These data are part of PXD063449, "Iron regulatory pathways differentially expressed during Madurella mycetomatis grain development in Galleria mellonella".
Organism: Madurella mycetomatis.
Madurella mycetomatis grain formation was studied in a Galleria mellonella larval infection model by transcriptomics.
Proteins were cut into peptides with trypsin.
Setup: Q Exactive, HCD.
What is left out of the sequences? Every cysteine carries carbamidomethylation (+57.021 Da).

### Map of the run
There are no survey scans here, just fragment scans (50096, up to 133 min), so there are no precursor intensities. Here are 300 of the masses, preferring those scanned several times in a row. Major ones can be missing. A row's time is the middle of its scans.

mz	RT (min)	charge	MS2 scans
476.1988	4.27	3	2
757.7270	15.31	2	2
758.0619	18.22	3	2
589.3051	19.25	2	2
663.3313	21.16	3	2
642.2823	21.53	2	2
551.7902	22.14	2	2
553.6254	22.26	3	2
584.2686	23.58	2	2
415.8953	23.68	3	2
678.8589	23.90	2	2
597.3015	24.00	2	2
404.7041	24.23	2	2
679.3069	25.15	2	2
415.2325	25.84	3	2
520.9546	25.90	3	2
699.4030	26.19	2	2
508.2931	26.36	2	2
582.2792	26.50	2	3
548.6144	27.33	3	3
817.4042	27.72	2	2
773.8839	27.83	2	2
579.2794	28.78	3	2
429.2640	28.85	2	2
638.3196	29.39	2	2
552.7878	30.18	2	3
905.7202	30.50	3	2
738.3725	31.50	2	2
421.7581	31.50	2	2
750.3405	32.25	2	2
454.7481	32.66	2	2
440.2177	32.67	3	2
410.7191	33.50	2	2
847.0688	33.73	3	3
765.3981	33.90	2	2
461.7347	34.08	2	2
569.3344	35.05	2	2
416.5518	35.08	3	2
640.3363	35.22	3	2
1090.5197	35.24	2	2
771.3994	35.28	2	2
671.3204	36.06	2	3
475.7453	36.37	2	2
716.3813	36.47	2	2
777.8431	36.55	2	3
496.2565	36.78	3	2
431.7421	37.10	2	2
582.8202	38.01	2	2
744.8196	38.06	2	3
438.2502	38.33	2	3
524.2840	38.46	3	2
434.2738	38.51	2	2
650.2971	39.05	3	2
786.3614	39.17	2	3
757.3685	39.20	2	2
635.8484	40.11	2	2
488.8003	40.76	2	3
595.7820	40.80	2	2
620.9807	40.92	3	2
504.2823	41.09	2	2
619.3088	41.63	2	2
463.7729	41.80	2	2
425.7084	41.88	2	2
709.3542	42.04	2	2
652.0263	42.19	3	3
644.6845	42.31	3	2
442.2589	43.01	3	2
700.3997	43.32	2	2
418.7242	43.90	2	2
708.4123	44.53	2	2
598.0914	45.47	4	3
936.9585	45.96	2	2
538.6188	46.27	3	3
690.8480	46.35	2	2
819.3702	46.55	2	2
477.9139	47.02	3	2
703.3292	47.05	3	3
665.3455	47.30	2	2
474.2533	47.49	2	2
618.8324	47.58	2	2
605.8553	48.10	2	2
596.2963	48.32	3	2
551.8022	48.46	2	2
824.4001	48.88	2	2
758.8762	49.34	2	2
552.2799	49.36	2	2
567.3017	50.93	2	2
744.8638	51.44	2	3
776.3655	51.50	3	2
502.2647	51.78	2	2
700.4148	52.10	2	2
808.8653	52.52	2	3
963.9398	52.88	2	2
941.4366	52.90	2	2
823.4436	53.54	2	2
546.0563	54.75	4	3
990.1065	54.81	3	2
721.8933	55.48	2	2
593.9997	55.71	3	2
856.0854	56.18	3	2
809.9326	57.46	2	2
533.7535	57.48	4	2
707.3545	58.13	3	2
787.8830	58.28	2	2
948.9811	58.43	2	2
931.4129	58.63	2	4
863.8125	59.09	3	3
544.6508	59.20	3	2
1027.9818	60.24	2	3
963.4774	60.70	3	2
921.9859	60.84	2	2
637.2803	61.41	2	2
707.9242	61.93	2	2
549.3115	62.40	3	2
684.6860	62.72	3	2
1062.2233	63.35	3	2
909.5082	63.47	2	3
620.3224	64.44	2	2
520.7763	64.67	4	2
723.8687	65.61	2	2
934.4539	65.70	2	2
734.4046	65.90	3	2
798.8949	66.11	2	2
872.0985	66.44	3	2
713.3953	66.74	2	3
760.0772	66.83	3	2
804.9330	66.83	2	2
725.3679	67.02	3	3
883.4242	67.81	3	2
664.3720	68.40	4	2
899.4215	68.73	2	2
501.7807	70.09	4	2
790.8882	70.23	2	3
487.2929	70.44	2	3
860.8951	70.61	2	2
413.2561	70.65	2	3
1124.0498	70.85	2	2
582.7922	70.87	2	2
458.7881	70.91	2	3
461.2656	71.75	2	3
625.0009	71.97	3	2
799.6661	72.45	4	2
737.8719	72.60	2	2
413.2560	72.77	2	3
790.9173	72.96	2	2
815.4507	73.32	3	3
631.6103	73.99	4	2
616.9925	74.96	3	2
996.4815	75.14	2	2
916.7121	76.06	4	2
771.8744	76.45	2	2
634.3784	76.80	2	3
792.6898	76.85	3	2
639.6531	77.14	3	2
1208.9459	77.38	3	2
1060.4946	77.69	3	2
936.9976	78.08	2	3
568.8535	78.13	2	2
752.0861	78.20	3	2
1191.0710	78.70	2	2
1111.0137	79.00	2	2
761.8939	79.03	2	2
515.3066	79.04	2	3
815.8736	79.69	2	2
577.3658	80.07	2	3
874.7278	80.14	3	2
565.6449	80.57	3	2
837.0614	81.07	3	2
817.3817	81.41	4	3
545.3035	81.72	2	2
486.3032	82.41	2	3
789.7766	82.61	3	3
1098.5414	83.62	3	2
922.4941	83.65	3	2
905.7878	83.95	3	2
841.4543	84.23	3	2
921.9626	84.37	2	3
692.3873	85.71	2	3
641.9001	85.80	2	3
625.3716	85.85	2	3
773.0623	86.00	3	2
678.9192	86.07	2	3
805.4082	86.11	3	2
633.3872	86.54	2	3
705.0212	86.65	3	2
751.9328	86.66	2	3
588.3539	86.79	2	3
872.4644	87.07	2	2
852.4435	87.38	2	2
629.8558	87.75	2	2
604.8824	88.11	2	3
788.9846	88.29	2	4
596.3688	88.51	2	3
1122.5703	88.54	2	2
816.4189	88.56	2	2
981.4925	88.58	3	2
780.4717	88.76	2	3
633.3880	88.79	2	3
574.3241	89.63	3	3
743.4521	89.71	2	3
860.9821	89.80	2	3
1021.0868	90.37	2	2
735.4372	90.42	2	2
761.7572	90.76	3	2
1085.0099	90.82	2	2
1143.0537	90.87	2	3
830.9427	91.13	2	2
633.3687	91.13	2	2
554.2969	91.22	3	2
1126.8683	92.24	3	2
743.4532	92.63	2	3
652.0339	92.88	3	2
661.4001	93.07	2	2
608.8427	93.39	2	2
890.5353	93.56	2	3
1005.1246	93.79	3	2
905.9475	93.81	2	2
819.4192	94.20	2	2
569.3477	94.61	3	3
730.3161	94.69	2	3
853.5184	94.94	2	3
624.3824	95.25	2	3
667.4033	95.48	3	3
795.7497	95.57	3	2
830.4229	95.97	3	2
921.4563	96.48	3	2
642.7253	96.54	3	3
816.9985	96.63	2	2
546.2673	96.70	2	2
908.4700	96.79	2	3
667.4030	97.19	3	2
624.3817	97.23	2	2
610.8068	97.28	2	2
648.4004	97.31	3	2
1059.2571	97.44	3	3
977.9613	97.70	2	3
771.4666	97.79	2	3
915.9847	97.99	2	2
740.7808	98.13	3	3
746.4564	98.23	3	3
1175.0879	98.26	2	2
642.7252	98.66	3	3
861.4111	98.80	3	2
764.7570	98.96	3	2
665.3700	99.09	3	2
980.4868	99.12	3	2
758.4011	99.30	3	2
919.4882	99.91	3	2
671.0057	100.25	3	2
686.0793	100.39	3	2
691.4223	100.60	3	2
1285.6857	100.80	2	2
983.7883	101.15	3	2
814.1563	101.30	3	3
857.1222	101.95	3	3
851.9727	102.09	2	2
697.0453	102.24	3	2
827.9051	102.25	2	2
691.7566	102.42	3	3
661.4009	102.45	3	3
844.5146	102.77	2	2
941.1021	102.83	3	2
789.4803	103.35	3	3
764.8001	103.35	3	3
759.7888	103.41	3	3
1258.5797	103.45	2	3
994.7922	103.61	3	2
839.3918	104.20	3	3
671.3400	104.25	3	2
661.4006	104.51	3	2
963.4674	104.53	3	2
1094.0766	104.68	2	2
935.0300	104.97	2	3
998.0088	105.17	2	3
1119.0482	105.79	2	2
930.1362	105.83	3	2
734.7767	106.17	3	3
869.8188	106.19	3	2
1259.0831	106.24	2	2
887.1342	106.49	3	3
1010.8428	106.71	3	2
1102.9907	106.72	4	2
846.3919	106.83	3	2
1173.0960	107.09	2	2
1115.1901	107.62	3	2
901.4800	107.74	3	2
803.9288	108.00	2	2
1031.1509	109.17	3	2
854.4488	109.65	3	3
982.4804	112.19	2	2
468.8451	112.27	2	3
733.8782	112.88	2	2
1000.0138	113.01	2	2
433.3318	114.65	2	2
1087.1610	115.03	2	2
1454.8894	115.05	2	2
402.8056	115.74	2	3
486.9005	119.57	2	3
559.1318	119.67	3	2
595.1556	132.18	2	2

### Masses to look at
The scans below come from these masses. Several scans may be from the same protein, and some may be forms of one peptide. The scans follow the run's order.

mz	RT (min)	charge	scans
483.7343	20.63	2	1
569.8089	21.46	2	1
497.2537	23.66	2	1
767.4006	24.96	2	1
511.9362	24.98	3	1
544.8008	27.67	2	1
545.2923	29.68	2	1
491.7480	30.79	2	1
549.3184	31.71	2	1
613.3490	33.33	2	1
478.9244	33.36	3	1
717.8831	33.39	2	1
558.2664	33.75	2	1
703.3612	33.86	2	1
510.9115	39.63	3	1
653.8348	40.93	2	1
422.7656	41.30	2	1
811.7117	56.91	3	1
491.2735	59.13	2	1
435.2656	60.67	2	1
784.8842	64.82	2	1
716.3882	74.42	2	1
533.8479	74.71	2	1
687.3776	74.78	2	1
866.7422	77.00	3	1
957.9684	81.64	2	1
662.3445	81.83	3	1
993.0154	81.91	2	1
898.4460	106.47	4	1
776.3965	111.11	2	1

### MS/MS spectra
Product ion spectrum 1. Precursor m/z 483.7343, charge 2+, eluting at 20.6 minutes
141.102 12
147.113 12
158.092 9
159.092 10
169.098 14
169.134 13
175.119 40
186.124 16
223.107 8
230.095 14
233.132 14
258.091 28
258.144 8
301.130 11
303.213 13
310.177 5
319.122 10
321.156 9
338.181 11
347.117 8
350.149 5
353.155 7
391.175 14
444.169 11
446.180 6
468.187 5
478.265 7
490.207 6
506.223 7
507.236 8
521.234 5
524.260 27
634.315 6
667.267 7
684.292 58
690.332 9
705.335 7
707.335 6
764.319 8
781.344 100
Matches:
1) GKPCWYR, 99%
From: Farnesyl pyrophosphate synthase (MMYC01_203639, A0A175W5H8)
Ion assignments: y1-NH3+ = 158.09 | immonium W = 159.09 | b2-NH3+ = 169.10 | y1+ = 175.12 | b2+ = 186.12 | int. PC-CO = 230.10 | int. PC = 258.09 | int. CW-CO = 319.12 | y2-NH3+ = 321.16 | y2+ = 338.18 | int. CW = 347.12 | int. WY = 350.15 | y5++ = 391.18 | int. PCW = 444.17 | y3-NH3+ = 507.24 | y3+ = 524.26 | y4-NH3+ = 667.27 | y4+ = 684.29 | y5-NH3+ = 764.32 | y5+ = 781.34

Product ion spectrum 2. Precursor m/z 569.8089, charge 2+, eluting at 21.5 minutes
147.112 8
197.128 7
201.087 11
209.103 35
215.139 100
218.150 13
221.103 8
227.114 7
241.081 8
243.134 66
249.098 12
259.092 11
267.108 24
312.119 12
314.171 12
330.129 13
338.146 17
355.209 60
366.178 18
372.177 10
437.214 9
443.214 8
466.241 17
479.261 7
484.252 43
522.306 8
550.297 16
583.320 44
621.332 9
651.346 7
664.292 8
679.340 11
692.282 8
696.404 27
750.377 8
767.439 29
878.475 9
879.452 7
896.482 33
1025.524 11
Matches:
1) LEEALVEHAK, 99%
From: Farnesyl pyrophosphate synthase (MMYC01_203639, A0A175W5H8)
Ion assignments: y1+ = 147.11 | int. EA = 201.09 | int. HA = 209.10 | a2+ = 215.14 | y2+ = 218.15 | int. EE-H2O = 241.08 | b2+ = 243.13 | int. EH-H2O = 249.10 | int. EE = 259.09 | int. EH = 267.11 | int. EEA-H2O = 312.12 | int. EAL = 314.17 | int. EEA = 330.13 | int. EHA = 338.15 | y3+ = 355.21 | int. VEH = 366.18 | b3+ = 372.18 | int. VEHA = 437.21 | b4+ = 443.21 | y4-H2O+ = 466.24 | int. LVEH = 479.26 | y4+ = 484.25 | y5+ = 583.32 | y6+ = 696.40 | y7+ = 767.44 | y8-H2O+ = 878.48 | y8-NH3+ = 879.45 | y8+ = 896.48 | y9+ = 1025.52

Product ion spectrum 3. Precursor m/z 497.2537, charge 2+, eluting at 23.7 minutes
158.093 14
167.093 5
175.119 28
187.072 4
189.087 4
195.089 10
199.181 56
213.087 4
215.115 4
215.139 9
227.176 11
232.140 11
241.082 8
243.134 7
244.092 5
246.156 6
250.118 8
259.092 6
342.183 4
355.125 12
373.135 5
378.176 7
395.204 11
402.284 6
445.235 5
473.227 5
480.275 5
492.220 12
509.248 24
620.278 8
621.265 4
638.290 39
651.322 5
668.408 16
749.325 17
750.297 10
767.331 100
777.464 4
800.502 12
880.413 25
Matches:
1) LLEENYGR, 99%
From: Farnesyl pyrophosphate synthase (MMYC01_203639, A0A175W5H8)
Ion assignments: y1-NH3+ = 158.09 | y1+ = 175.12 | a2+ = 199.18 | y2-NH3+ = 215.12 | int. LE-CO = 215.14 | b2+ = 227.18 | y2+ = 232.14 | int. EE-H2O = 241.08 | int. LE = 243.13 | int. EN = 244.09 | int. EE = 259.09 | int. EEN-H2O = 355.13 | int. EEN = 373.14 | y3-NH3+ = 378.18 | y3+ = 395.20 | y4-NH3+ = 492.22 | y4+ = 509.25 | y5-H2O+ = 620.28 | y5-NH3+ = 621.27 | y5+ = 638.29 | y6-H2O+ = 749.33 | y6+ = 767.33 | y7+ = 880.41

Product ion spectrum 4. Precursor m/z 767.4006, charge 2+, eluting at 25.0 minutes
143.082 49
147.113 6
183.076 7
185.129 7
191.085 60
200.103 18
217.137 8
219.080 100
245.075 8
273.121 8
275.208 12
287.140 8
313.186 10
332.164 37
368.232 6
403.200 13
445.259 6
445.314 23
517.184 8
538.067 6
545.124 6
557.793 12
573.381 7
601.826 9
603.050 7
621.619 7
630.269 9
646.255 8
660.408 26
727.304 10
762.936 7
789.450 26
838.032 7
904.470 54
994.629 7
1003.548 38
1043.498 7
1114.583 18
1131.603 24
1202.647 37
Matches:
1) SMIAQVDESQGLKK, 99%
From: Farnesyl pyrophosphate synthase (MMYC01_203639, A0A175W5H8)
Ion assignments: y1+ = 147.11 | int. IA = 185.13 | a2+ = 191.09 | int. AQ = 200.10 | b2+ = 219.08 | int. DE = 245.08 | int. SQG = 273.12 | y2+ = 275.21 | int. IAQ = 313.19 | b3+ = 332.16 | b4+ = 403.20 | y4+ = 445.31 | y10-NH3++ = 557.79 | y5+ = 573.38 | y11++ = 601.83 | y6+ = 660.41 | y7+ = 789.45 | y8+ = 904.47 | y9+ = 1003.55 | y10-NH3+ = 1114.58 | y10+ = 1131.60 | y11+ = 1202.65

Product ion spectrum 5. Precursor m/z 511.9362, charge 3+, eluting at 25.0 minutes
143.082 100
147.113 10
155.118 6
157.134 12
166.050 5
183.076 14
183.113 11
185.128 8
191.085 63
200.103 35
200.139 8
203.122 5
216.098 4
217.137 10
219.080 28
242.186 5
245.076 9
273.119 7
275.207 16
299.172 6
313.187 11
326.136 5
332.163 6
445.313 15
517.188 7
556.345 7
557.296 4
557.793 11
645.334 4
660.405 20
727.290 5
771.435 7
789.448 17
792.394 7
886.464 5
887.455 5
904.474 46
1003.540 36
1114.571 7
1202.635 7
The same neutral mass as scan 4, in a different charge state and at about the same time. Recurring here: scan 4's y1+, y2+, y4+, y6+, y7+, y8+, y9+ and y11+.
Matches:
1) SMIAQVDESQGLKK, 99%
From: Farnesyl pyrophosphate synthase (MMYC01_203639, A0A175W5H8)
Ion assignments: y1+ = 147.11 | int. IA-CO = 157.13 | int. IA = 185.13 | a2+ = 191.09 | int. AQ = 200.10 | int. SQ = 216.10 | b2+ = 219.08 | int. LK = 242.19 | int. DE = 245.08 | int. SQG = 273.12 | y2+ = 275.21 | int. AQV = 299.17 | int. IAQ = 313.19 | b3+ = 332.16 | y4+ = 445.31 | y5-NH3+ = 556.35 | y10-H2O++ = 557.30 | y10-NH3++ = 557.79 | y6+ = 660.41 | y7-H2O+ = 771.44 | y7+ = 789.45 | y8-H2O+ = 886.46 | y8+ = 904.47 | y9+ = 1003.54 | y10-NH3+ = 1114.57 | y11+ = 1202.64

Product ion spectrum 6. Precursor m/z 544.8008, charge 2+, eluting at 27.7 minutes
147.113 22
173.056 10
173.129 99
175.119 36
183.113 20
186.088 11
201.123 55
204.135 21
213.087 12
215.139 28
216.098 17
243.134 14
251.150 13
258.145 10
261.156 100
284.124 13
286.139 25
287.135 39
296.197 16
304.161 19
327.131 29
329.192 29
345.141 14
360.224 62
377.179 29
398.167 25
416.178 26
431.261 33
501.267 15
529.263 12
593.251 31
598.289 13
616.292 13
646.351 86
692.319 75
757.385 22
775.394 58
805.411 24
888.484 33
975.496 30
Matches:
1) LSLETNAVGGK, 99%
From: Farnesyl pyrophosphate synthase (MMYC01_203639, A0A175W5H8)
Ion assignments: y1+ = 147.11 | a2+ = 173.13 | b2-H2O+ = 183.11 | int. NA = 186.09 | b2+ = 201.12 | y2+ = 204.14 | int. LE-CO = 215.14 | int. TN = 216.10 | int. LE = 243.13 | y3+ = 261.16 | int. TNA = 287.14 | b3-H2O+ = 296.20 | int. ETN-H2O = 327.13 | int. ETN = 345.14 | y4+ = 360.22 | int. ETNA = 416.18 | y5+ = 431.26 | y7+ = 646.35 | y8-H2O+ = 757.39 | y8+ = 775.39 | y9+ = 888.48

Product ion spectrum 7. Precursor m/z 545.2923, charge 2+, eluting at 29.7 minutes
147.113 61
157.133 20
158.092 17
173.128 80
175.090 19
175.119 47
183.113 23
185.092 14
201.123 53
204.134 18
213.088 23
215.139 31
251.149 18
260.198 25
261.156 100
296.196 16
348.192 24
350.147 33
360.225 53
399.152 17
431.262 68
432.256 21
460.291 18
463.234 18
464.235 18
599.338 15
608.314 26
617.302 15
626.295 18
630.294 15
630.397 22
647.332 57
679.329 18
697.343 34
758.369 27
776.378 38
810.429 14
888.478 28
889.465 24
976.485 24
Relative to scan 6, the neutral mass is about 0.98 Da heavier. Shared peaks include scan 6's b2+, y1+, y2+, y3+, y4+ and y5+. Moved by the same mass: that scan's y7+ to 647.33, y8+ to 776.38, y9+ to 889.47.
Matches:
1) LSLETN[Deamidated]AVGGK, 98%
From: Farnesyl pyrophosphate synthase (MMYC01_203639, A0A175W5H8)
Ion assignments: y1+ = 147.11 | a2+ = 173.13 | b2-H2O+ = 183.11 | b2+ = 201.12 | y2+ = 204.13 | y3+ = 261.16 | b3-H2O+ = 296.20 | y4+ = 360.23 | y5+ = 431.26 | y7+ = 647.33 | y8-H2O+ = 758.37 | y8+ = 776.38 | y9+ = 889.47 | y10+ = 976.49

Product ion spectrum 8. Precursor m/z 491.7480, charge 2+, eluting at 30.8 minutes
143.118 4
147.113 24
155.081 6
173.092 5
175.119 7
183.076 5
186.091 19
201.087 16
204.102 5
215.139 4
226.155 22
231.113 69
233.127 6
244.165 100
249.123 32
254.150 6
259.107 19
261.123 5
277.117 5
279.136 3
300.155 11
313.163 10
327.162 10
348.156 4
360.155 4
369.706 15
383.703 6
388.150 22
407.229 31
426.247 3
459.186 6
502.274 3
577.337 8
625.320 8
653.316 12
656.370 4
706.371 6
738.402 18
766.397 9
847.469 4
Matches:
1) EFEAVYPK, 99%
From: Farnesyl pyrophosphate synthase (MMYC01_203639, A0A175W5H8)
Ion assignments: y1+ = 147.11 | int. EA-CO = 173.09 | int. EA-H2O = 183.08 | int. EA = 201.09 | y2-H2O+ = 226.16 | int. YP-CO = 233.13 | y2+ = 244.17 | a2+ = 249.12 | b2-H2O+ = 259.11 | int. YP = 261.12 | b2+ = 277.12 | int. EAV = 300.16 | int. FEA = 348.16 | b3-H2O+ = 388.15 | y3+ = 407.23 | b4-H2O+ = 459.19 | y5+ = 577.34 | y6+ = 706.37

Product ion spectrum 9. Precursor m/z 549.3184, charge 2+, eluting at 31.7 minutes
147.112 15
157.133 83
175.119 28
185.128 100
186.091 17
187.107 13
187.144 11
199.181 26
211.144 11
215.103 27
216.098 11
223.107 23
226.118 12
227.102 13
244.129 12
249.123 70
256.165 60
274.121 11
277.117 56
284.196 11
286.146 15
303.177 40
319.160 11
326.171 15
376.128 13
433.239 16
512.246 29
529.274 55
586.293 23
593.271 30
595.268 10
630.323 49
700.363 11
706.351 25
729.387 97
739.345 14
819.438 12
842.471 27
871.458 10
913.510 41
Matches:
1) ALAIVTPEQR, 99%
From: Farnesyl pyrophosphate synthase (MMYC01_203639, A0A175W5H8)
Ion assignments: a2+ = 157.13 | y1+ = 175.12 | b2+ = 185.13 | int. PE = 227.10 | b3+ = 256.17 | int. AIV = 284.20 | y2+ = 303.18 | y4-NH3+ = 512.25 | y4+ = 529.27 | y5+ = 630.32 | y6+ = 729.39 | y7+ = 842.47 | y8+ = 913.51

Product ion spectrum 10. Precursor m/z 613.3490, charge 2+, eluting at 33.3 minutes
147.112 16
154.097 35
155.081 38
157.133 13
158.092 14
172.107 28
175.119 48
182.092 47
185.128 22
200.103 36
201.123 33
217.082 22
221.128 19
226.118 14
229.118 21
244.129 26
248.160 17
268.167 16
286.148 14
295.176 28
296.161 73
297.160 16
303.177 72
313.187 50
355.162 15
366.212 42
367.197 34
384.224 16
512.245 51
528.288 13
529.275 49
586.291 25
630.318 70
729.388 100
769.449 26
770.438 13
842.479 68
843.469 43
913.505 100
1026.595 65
Compared with scan 9, the neutral mass is about 128.06 Da heavier. Recurring here: that scan's y1+, y2+, y4+, y5+, y6+, y7+ and y8+. Shifted by that mass: that scan's b2+ to 313.19 (b3+ here), b3+ to 384.22 (b4+ here).
Matches:
1) QALAIVTPEQR, 99%
From: Farnesyl pyrophosphate synthase (MMYC01_203639, A0A175W5H8)
Ion assignments: int. AL-CO = 157.13 | y1-NH3+ = 158.09 | a2+ = 172.11 | y1+ = 175.12 | b2-H2O+ = 182.09 | int. AL = 185.13 | b2+ = 200.10 | int. VT = 201.12 | y2-NH3+ = 286.15 | b3-H2O+ = 295.18 | b3-NH3+ = 296.16 | y2+ = 303.18 | b3+ = 313.19 | int. PEQ = 355.16 | b4-H2O+ = 366.21 | b4-NH3+ = 367.20 | b4+ = 384.22 | y4-NH3+ = 512.25 | y4+ = 529.28 | y5+ = 630.32 | y6+ = 729.39 | y7+ = 842.48 | y8+ = 913.51 | y9+ = 1026.60

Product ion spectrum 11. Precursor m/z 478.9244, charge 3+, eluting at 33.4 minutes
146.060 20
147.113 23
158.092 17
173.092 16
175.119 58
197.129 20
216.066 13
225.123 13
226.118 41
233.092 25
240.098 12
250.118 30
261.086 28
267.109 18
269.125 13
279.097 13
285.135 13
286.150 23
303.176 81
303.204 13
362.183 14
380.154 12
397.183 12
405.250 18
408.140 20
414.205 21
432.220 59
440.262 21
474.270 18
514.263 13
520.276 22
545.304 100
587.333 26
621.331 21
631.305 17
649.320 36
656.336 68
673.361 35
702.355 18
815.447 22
Matches:
1) KLYDELQLEQR, 99%
From: Farnesyl pyrophosphate synthase (MMYC01_203639, A0A175W5H8)
Ion assignments: y1-NH3+ = 158.09 | y1+ = 175.12 | int. YD = 279.10 | y2-NH3+ = 286.15 | y2+ = 303.18 | b3+ = 405.25 | int. YDE = 408.14 | y3-H2O+ = 414.21 | y3+ = 432.22 | b4+ = 520.28 | y4+ = 545.30 | b5-H2O+ = 631.31 | b5+ = 649.32 | y5-NH3+ = 656.34 | y5+ = 673.36

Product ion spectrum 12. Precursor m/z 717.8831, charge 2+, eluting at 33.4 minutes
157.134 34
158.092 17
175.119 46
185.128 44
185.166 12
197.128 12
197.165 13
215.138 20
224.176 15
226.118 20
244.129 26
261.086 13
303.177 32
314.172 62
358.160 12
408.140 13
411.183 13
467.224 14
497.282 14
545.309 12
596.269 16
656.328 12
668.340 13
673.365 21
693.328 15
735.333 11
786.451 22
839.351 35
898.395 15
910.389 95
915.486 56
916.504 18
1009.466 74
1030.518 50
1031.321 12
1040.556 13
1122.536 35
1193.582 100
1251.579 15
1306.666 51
The same neutral mass as scan 11, in a different charge state and at about the same time. Recurring here: scan 11's y1+, y2+, y4+ and y5+.
Matches:
1) KLYDELQLEQR, 99%
From: Farnesyl pyrophosphate synthase (MMYC01_203639, A0A175W5H8)
Ion assignments: y1-NH3+ = 158.09 | y1+ = 175.12 | b2-H2O+ = 224.18 | y2+ = 303.18 | int. DEL = 358.16 | int. YDE = 408.14 | y4+ = 545.31 | y5+ = 673.37 | y6+ = 786.45 | y7+ = 915.49 | y8+ = 1030.52 | y9+ = 1193.58 | y10+ = 1306.67

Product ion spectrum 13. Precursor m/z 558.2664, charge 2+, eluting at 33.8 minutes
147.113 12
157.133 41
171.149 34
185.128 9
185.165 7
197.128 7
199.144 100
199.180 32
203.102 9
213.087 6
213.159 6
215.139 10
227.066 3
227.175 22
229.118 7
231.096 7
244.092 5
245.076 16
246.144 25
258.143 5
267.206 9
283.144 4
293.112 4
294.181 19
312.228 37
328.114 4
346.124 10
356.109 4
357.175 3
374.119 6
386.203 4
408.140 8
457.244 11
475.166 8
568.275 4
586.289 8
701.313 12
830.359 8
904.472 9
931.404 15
Matches:
1) ALTEDEYFK, 99%
From: Farnesyl pyrophosphate synthase (MMYC01_203639, A0A175W5H8)
Ion assignments: y1+ = 147.11 | a2+ = 157.13 | b2+ = 185.13 | y2+ = 294.18 | int. TED-H2O = 328.11 | int. TED = 346.12 | int. EDE-H2O = 356.11 | int. EDE = 374.12 | int. DEY = 408.14 | y3+ = 457.24 | int. TEDE = 475.17 | y4-H2O+ = 568.28 | y4+ = 586.29 | y5+ = 701.31 | y6+ = 830.36 | y7+ = 931.40

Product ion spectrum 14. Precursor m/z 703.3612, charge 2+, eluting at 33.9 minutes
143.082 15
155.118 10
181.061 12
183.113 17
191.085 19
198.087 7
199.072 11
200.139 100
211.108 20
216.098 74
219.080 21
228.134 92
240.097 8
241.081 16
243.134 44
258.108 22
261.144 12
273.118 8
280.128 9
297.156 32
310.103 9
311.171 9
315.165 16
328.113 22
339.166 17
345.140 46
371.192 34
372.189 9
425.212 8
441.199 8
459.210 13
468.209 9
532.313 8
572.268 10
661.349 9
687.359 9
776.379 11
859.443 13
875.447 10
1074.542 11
Against scan 5, this peptide measures about 128.08 Da lighter. Recurring here: that scan's b2+. Moved by the same mass: that scan's y6+ to 532.31 (y5+ here), y8+ to 776.38 (y7+ here), y9+ to 875.45 (y8+ here), y11+ to 1074.54 (y10+ here).
Matches:
1) SMIAQVDESQGLK, 80%
From: Farnesyl pyrophosphate synthase (MMYC01_203639, A0A175W5H8), if the peptide is right
Ion assignments: a2+ = 191.09 | b2+ = 219.08 | y5+ = 532.31 | y6+ = 661.35 | y7+ = 776.38 | y8+ = 875.45 | y10+ = 1074.54

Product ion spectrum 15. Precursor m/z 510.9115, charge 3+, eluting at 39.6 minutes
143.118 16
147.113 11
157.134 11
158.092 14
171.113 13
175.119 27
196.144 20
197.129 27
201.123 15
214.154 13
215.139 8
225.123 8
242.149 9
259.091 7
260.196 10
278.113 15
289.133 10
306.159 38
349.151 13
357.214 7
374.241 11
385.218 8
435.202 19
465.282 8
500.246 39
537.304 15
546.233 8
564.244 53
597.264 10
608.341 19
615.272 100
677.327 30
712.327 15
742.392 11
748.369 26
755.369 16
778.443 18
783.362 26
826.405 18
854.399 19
Matches:
1) DLRDDPAAIEEMR, 99%
From: GTP-binding protein rho2 (MMYC01_208075, A0A175VTI8)
Ion assignments: y1-NH3+ = 158.09 | y1+ = 175.12 | a2+ = 201.12 | int. EE = 259.09 | y2-NH3+ = 289.13 | y2+ = 306.16 | b3+ = 385.22 | y3+ = 435.20 | b4+ = 500.25 | y4-H2O+ = 546.23 | y4+ = 564.24 | b5-H2O+ = 597.26 | b5+ = 615.27 | y5+ = 677.33 | b6+ = 712.33 | y6+ = 748.37 | a7+ = 755.37 | b7+ = 783.36 | a8+ = 826.41 | b8+ = 854.40

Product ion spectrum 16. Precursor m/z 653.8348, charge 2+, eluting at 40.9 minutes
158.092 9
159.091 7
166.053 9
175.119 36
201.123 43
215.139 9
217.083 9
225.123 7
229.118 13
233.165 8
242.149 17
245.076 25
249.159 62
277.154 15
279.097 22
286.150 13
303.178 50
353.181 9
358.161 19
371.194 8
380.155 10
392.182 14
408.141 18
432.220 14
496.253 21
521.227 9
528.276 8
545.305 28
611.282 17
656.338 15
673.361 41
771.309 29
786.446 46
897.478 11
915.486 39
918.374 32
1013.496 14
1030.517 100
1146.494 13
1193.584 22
Compared with scan 11, the neutral mass is about 128.10 Da lighter. Shared peaks include that scan's y1+, y2+, y3+, y4+ and y5+. Shifted by that mass: scan 11's b3+ to 277.15 (b2+ here), b4+ to 392.18 (b3+ here), b5+ to 521.23 (b4+ here).
Matches:
1) LYDELQLEQR, 99%
From: Farnesyl pyrophosphate synthase (MMYC01_203639, A0A175W5H8)
Ion assignments: y1-NH3+ = 158.09 | y1+ = 175.12 | int. DE-CO = 217.08 | int. LQ = 242.15 | int. DE = 245.08 | a2+ = 249.16 | b2+ = 277.15 | int. YD = 279.10 | y2-NH3+ = 286.15 | y2+ = 303.18 | int. ELQ-H2O = 353.18 | int. DEL = 358.16 | int. ELQ = 371.19 | b3+ = 392.18 | int. YDE = 408.14 | y3+ = 432.22 | b4+ = 521.23 | y4-NH3+ = 528.28 | y4+ = 545.31 | y5-NH3+ = 656.34 | y5+ = 673.36 | y6+ = 786.45 | y7-H2O+ = 897.48 | y7+ = 915.49 | y8-NH3+ = 1013.50 | y8+ = 1030.52 | y9+ = 1193.58

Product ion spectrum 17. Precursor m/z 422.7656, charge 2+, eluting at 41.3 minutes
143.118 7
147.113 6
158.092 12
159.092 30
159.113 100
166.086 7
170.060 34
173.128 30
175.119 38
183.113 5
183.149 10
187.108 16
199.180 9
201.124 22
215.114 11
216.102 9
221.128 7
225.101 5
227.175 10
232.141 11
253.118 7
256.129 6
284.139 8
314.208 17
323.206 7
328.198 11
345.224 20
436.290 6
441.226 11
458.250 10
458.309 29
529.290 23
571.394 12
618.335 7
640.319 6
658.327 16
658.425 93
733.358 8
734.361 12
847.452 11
Matches:
1) SVSLLLGR, 99%
From: Farnesyl pyrophosphate synthase (MMYC01_203639, A0A175W5H8)
Ion assignments: y1-NH3+ = 158.09 | a2+ = 159.11 | int. SL-CO = 173.13 | y1+ = 175.12 | int. SL-H2O = 183.11 | b2+ = 187.11 | int. LL-CO = 199.18 | int. SL = 201.12 | y2-NH3+ = 215.11 | int. LL = 227.18 | y2+ = 232.14 | b3-H2O+ = 256.13 | int. SLL = 314.21 | y3-NH3+ = 328.20 | y3+ = 345.22 | y4+ = 458.31 | y5+ = 571.39 | y6+ = 658.43

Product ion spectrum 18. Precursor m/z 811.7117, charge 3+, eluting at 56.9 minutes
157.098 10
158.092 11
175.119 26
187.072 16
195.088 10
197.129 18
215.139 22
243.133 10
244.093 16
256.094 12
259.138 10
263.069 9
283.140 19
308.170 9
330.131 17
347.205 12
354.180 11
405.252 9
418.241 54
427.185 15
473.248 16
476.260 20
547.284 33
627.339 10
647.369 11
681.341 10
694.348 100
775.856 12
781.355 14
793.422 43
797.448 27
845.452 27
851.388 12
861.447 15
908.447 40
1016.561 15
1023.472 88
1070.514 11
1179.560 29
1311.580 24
Matches:
1) KYLECSSLSGEGVDDVFEAATR, 99%
From: GTP-binding protein rho2 (MMYC01_208075, A0A175VTI8)
Ion assignments: int. GV = 157.10 | y1-NH3+ = 158.09 | y1+ = 175.12 | int. GE = 187.07 | int. LE-CO = 215.14 | int. LE = 243.13 | int. GEG = 244.09 | y2-NH3+ = 259.14 | int. VDD = 330.13 | y3+ = 347.21 | b3+ = 405.25 | y4+ = 418.24 | y5+ = 547.28 | y6+ = 694.35 | b6+ = 781.36 | y7+ = 793.42 | y8+ = 908.45 | y9+ = 1023.47 | y11+ = 1179.56 | b12+ = 1311.58

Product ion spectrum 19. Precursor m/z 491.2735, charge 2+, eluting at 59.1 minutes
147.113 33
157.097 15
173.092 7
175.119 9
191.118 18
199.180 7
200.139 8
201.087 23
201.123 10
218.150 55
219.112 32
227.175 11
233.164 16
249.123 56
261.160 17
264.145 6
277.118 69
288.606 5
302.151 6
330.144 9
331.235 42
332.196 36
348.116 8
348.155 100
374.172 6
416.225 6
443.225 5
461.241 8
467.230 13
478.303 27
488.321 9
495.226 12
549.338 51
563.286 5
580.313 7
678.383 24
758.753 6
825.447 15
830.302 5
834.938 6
Matches:
1) GVFEAFLAK, 99%
From: Farnesyl pyrophosphate synthase (MMYC01_203639, A0A175W5H8)
Ion assignments: y1+ = 147.11 | b2+ = 157.10 | y2-H2O+ = 200.14 | y2-NH3+ = 201.12 | y2+ = 218.15 | int. FEA-H2O = 330.14 | y3+ = 331.24 | int. AFL = 332.20 | int. FEA = 348.16 | int. EAFL = 461.24 | y4+ = 478.30 | int. FEAF = 495.23 | y5+ = 549.34 | y6+ = 678.38 | y7+ = 825.45

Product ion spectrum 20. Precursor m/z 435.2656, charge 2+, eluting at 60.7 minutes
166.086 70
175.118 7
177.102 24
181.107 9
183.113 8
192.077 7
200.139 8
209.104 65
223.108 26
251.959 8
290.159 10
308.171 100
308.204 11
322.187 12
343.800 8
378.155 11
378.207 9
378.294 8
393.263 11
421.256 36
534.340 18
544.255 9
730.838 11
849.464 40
Matches:
1) AHVILIGF, 99%
From: GTP-binding protein rho2 (MMYC01_208075, A0A175VTI8)
Ion assignments: y1+ = 166.09 | a2+ = 181.11 | b2+ = 209.10 | y2+ = 223.11 | b3-H2O+ = 290.16 | b3+ = 308.17 | a4+ = 393.26 | b4+ = 421.26 | b5+ = 534.34

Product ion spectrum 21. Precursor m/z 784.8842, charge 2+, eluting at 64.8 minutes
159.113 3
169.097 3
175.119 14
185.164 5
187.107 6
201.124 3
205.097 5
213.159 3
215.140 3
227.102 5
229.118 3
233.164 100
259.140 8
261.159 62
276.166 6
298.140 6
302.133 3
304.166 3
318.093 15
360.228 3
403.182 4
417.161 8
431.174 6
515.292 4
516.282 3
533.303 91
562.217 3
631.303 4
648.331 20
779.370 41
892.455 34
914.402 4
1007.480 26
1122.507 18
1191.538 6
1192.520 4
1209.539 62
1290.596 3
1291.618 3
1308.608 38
Matches:
1) FLVSDDIMDGSITR, 99%
From: Farnesyl pyrophosphate synthase (MMYC01_203639, A0A175W5H8)
Ion assignments: int. VS-CO = 159.11 | int. VS-H2O = 169.10 | y1+ = 175.12 | int. LV-CO = 185.16 | int. VS = 187.11 | int. SI = 201.12 | int. LV = 213.16 | int. IT = 215.14 | int. DI = 229.12 | a2+ = 233.16 | y2-NH3+ = 259.14 | b2+ = 261.16 | y2+ = 276.17 | int. VSD = 302.13 | int. SDD = 318.09 | b3+ = 360.23 | int. VSDD = 417.16 | int. SDDI = 431.17 | y5-H2O+ = 515.29 | y5+ = 533.30 | y6-NH3+ = 631.30 | y6+ = 648.33 | y7+ = 779.37 | y8+ = 892.46 | y9+ = 1007.48 | y10+ = 1122.51 | y11-H2O+ = 1191.54 | y11-NH3+ = 1192.52 | y11+ = 1209.54 | y12-H2O+ = 1290.60 | y12+ = 1308.61

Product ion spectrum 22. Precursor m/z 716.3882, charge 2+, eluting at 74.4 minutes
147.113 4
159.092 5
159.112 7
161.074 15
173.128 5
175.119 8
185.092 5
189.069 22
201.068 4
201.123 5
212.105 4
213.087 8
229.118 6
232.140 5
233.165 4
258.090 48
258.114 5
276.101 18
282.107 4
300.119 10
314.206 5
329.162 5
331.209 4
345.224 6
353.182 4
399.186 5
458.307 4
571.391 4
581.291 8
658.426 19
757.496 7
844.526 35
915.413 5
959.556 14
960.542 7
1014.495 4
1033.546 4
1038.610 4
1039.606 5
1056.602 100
Matches:
1) GMSVPDSVSLLLGR as its M+1 isotope, 99%
From: Farnesyl pyrophosphate synthase (MMYC01_203639, A0A175W5H8)
Ion assignments: a2+ = 161.07 | int. SL-CO = 173.13 | y1+ = 175.12 | int. PD-CO = 185.09 | b2+ = 189.07 | int. SL = 201.12 | int. PD = 213.09 | y2+ = 232.14 | b3-H2O+ = 258.09 | b3+ = 276.10 | int. PDS-H2O = 282.11 | int. PDS = 300.12 | int. SLL = 314.21 | y3+ = 345.22 | int. SVPD = 399.19 | y4+ = 458.31 | y5+ = 571.39 | y6+ = 658.43 | y7+ = 757.50 | y8+ = 844.53 | y9+ = 959.56 | y10+ = 1056.60

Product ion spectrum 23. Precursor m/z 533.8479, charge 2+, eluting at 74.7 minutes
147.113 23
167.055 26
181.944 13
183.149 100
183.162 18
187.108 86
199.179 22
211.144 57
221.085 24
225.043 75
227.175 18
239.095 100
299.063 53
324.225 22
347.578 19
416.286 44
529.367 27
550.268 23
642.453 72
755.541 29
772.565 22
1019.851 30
Matches:
1) DVPIILVGLK, 99%
From: GTP-binding protein rho2 (MMYC01_208075, A0A175VTI8)
Ion assignments: y1+ = 147.11 | a2+ = 187.11 | int. PII = 324.23 | y4+ = 416.29 | y5+ = 529.37 | y6+ = 642.45 | y7+ = 755.54

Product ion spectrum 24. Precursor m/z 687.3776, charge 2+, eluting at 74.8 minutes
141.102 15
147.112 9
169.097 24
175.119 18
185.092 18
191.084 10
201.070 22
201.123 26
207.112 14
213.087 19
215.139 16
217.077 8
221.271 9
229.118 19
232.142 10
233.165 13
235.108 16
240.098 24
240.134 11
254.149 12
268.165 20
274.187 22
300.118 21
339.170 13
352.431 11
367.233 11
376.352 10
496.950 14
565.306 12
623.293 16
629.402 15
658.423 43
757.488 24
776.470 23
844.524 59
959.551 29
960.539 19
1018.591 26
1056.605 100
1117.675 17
Relative to scan 17, this peptide measures about 529.22 Da heavier. The peaks in common include scan 17's y1+, y2+ and y6+.
Matches:
1) MSVPDSVSLLLGR, 99%
From: Farnesyl pyrophosphate synthase (MMYC01_203639, A0A175W5H8)
Ion assignments: y1+ = 175.12 | a2+ = 191.08 | b2-H2O+ = 201.07 | y2+ = 232.14 | int. PDS = 300.12 | y6+ = 658.42 | y7+ = 757.49 | y8+ = 844.52 | y9+ = 959.55 | y10+ = 1056.61

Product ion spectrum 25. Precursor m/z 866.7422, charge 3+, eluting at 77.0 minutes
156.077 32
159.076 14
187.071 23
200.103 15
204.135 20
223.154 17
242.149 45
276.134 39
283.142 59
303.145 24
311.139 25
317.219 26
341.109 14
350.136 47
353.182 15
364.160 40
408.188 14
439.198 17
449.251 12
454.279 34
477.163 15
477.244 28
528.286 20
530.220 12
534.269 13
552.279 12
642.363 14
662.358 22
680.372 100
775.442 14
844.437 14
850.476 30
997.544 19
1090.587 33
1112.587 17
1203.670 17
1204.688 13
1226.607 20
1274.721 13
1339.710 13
Matches:
1) GEYFQIQDDYLDNFGLPEHIGK, 90%
From: Farnesyl pyrophosphate synthase (MMYC01_203639, A0A175W5H8)
Ion assignments: a2+ = 159.08 | b2+ = 187.07 | y2+ = 204.14 | y3+ = 317.22 | b3+ = 350.14 | int. PEH = 364.16 | int. YFQ = 439.20 | y4+ = 454.28 | int. LPEH = 477.24 | int. PEHIG = 534.27 | int. YFQI = 552.28 | y6-H2O+ = 662.36 | y6+ = 680.37 | y7-H2O+ = 775.44 | y8+ = 850.48 | y9+ = 997.54 | y11+ = 1226.61 | y12+ = 1339.71

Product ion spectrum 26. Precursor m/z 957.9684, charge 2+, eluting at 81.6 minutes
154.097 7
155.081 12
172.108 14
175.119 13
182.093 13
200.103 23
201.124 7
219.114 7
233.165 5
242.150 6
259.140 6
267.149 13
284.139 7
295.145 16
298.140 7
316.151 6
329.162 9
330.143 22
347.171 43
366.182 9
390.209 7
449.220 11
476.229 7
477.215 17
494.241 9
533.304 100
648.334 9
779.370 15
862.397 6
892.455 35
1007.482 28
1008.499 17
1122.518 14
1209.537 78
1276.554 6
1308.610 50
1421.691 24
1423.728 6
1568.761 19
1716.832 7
Relative to scan 21, the neutral mass is about 346.17 Da heavier. Shared peaks include scan 21's y5+, y6+, y7+, y8+, y9+, y10+, y11+ and y12+.
Matches:
1) QAFFLVSDDIMDGSITR, 99%
From: Farnesyl pyrophosphate synthase (MMYC01_203639, A0A175W5H8)
Ion assignments: a2+ = 172.11 | y1+ = 175.12 | b2-H2O+ = 182.09 | b2+ = 200.10 | int. SI = 201.12 | int. AF = 219.11 | y2-NH3+ = 259.14 | int. FF-CO = 267.15 | int. FF = 295.15 | b3-H2O+ = 329.16 | b3-NH3+ = 330.14 | b3+ = 347.17 | int. AFF = 366.18 | b4-H2O+ = 476.23 | b4-NH3+ = 477.22 | b4+ = 494.24 | y5+ = 533.30 | y6+ = 648.33 | y7+ = 779.37 | y8+ = 892.46 | y9+ = 1007.48 | y10+ = 1122.52 | y11+ = 1209.54 | y12+ = 1308.61 | y13+ = 1421.69 | y14+ = 1568.76

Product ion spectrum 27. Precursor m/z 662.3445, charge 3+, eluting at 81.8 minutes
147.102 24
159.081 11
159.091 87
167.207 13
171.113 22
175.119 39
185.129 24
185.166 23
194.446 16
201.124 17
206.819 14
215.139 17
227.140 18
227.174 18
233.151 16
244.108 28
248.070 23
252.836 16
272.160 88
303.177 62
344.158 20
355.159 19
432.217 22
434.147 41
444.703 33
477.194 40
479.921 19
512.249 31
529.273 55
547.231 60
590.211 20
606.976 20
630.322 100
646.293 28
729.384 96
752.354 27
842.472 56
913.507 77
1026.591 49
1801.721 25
Compared with scan 10, the neutral mass is about 759.33 Da heavier. Shared peaks include that scan's y1+, y2+, y4+, y5+, y6+, y7+, y8+ and y9+.
Matches:
1) CSWLVNQALAIVTPEQR, 99%
From: Farnesyl pyrophosphate synthase (MMYC01_203639, A0A175W5H8)
Ion assignments: immonium W = 159.09 | y1+ = 175.12 | int. AL = 185.13 | int. VT = 201.12 | b2+ = 248.07 | y2+ = 303.18 | int. PEQ = 355.16 | y3+ = 432.22 | b3+ = 434.15 | y4-NH3+ = 512.25 | y4+ = 529.27 | b4+ = 547.23 | y5+ = 630.32 | b5+ = 646.29 | y6+ = 729.38 | y7+ = 842.47 | y8+ = 913.51 | y9+ = 1026.59

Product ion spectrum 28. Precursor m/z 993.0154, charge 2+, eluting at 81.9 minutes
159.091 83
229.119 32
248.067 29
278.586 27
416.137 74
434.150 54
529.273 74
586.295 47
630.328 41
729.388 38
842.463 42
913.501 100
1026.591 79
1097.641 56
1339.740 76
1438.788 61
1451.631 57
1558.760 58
The same neutral mass as scan 27, in a different charge state and at about the same time. Recurring here: that scan's b2+, b3+, y4+, y5+, y6+, y7+, y8+ and y9+.
Matches:
1) CSWLVNQALAIVTPEQR, 99%
From: Farnesyl pyrophosphate synthase (MMYC01_203639, A0A175W5H8)
Ion assignments: immonium W = 159.09 | b2+ = 248.07 | b3-H2O+ = 416.14 | b3+ = 434.15 | y4+ = 529.27 | y5+ = 630.33 | y6+ = 729.39 | y7+ = 842.46 | y8+ = 913.50 | y9+ = 1026.59 | y10+ = 1097.64 | y12+ = 1339.74 | y13+ = 1438.79

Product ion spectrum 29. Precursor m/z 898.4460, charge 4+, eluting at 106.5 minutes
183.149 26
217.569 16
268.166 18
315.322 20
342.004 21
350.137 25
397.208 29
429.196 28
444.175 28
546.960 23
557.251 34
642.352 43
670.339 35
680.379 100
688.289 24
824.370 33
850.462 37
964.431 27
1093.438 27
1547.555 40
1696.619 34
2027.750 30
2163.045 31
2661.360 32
Matches:
1) QAEDILIPLGEYFQIQDDYLDNFGLPEHIGK, 60%
From: Farnesyl pyrophosphate synthase (MMYC01_203639, A0A175W5H8), if the peptide is right
Ion assignments: int. PLG = 268.17 | int. PLGE = 397.21 | int. AEDI = 429.20 | b4+ = 444.18 | b5+ = 557.25 | b6+ = 670.34 | y6+ = 680.38 | y8+ = 850.46

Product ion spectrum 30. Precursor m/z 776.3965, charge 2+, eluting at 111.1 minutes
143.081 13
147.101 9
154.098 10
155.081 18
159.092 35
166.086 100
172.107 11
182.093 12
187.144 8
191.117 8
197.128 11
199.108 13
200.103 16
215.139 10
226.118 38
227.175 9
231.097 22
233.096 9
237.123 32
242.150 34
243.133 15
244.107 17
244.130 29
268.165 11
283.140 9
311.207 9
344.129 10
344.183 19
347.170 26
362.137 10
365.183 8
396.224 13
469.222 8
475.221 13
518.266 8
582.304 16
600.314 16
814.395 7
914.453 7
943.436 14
Matches:
1) AATLGWMTELLQAF, 90%
From: Farnesyl pyrophosphate synthase (MMYC01_203639, A0A175W5H8)
Ion assignments: b2+ = 143.08 | immonium W = 159.09 | y1+ = 166.09 | int. QA-CO = 172.11 | int. TL-CO = 187.14 | int. TL-H2O = 197.13 | int. QA = 200.10 | int. TL = 215.14 | b3-H2O+ = 226.12 | int. LL = 227.18 | int. TE = 231.10 | int. MT = 233.10 | y2+ = 237.12 | int. LQ = 242.15 | int. EL = 243.13 | int. GW = 244.11 | b3+ = 244.13 | int. MTE-H2O = 344.13 | int. TEL = 344.18 | y3-H2O+ = 347.17 | int. MTE = 362.14 | y3+ = 365.18 | b5-H2O+ = 396.22 | int. MTEL = 475.22 | b6-H2O+ = 582.30 | b6+ = 600.31 | b8-H2O+ = 814.40 | b9-H2O+ = 943.44

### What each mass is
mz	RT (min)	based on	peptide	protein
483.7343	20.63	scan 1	GKPCWYR	Farnesyl pyrophosphate synthase (A0A175W5H8)
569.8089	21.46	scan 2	LEEALVEHAK	Farnesyl pyrophosphate synthase (A0A175W5H8)
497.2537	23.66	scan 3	LLEENYGR	Farnesyl pyrophosphate synthase (A0A175W5H8)
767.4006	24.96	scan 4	SMIAQVDESQGLKK	Farnesyl pyrophosphate synthase (A0A175W5H8)
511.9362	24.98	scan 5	SMIAQVDESQGLKK	Farnesyl pyrophosphate synthase (A0A175W5H8)
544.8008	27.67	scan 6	LSLETNAVGGK	Farnesyl pyrophosphate synthase (A0A175W5H8)
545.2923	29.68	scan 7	LSLETN[Deamidated]AVGGK	Farnesyl pyrophosphate synthase (A0A175W5H8)
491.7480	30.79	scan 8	EFEAVYPK	Farnesyl pyrophosphate synthase (A0A175W5H8)
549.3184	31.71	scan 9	ALAIVTPEQR	Farnesyl pyrophosphate synthase (A0A175W5H8)
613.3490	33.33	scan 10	QALAIVTPEQR	Farnesyl pyrophosphate synthase (A0A175W5H8)
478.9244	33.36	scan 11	KLYDELQLEQR	Farnesyl pyrophosphate synthase (A0A175W5H8)
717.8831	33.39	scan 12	KLYDELQLEQR	Farnesyl pyrophosphate synthase (A0A175W5H8)
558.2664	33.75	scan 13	ALTEDEYFK	Farnesyl pyrophosphate synthase (A0A175W5H8)
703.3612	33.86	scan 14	SMIAQVDESQGLK (uncertain)	Farnesyl pyrophosphate synthase (A0A175W5H8), if the peptide is right
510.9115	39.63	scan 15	DLRDDPAAIEEMR	GTP-binding protein rho2 (A0A175VTI8)
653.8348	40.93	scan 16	LYDELQLEQR	Farnesyl pyrophosphate synthase (A0A175W5H8)
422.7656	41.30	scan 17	SVSLLLGR	Farnesyl pyrophosphate synthase (A0A175W5H8)
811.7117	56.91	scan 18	KYLECSSLSGEGVDDVFEAATR	GTP-binding protein rho2 (A0A175VTI8)
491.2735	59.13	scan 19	GVFEAFLAK	Farnesyl pyrophosphate synthase (A0A175W5H8)
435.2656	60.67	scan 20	AHVILIGF	GTP-binding protein rho2 (A0A175VTI8)
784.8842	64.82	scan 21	FLVSDDIMDGSITR	Farnesyl pyrophosphate synthase (A0A175W5H8)
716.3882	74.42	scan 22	GMSVPDSVSLLLGR as its M+1 isotope	Farnesyl pyrophosphate synthase (A0A175W5H8)
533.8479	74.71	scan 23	DVPIILVGLK	GTP-binding protein rho2 (A0A175VTI8)
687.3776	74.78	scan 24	MSVPDSVSLLLGR	Farnesyl pyrophosphate synthase (A0A175W5H8)
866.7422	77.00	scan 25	GEYFQIQDDYLDNFGLPEHIGK	Farnesyl pyrophosphate synthase (A0A175W5H8)
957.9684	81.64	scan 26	QAFFLVSDDIMDGSITR	Farnesyl pyrophosphate synthase (A0A175W5H8)
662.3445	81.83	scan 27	CSWLVNQALAIVTPEQR	Farnesyl pyrophosphate synthase (A0A175W5H8)
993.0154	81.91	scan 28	CSWLVNQALAIVTPEQR	Farnesyl pyrophosphate synthase (A0A175W5H8)
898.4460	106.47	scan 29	QAEDILIPLGEYFQIQDDYLDNFGLPEHIGK (uncertain)	Farnesyl pyrophosphate synthase (A0A175W5H8), if the peptide is right
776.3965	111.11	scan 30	AATLGWMTELLQAF	Farnesyl pyrophosphate synthase (A0A175W5H8)

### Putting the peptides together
- Scans 1, 2, 3, 4, 5, 6, 7, 8, 9, 10, 11, 12, 13, 16, 17, 19, 21, 22, 24, 25, 26, 27, 28 and 30: 20 peptides of Farnesyl pyrophosphate synthase (MMYC01_203639, A0A175W5H8). These scans cover residues 9-26, 40-50, 54-104, 106-112, 228-249, 259-275, 277-284, 295-305 and 319-341 of its 347 residues. Scans 14 and 29 may belong here too.
- Scans 15, 18, 20 and 23: 4 peptides of GTP-binding protein rho2 (MMYC01_208075, A0A175VTI8). These scans cover residues 82-89, 114-123, 125-137 and 160-181 of its 199 residues.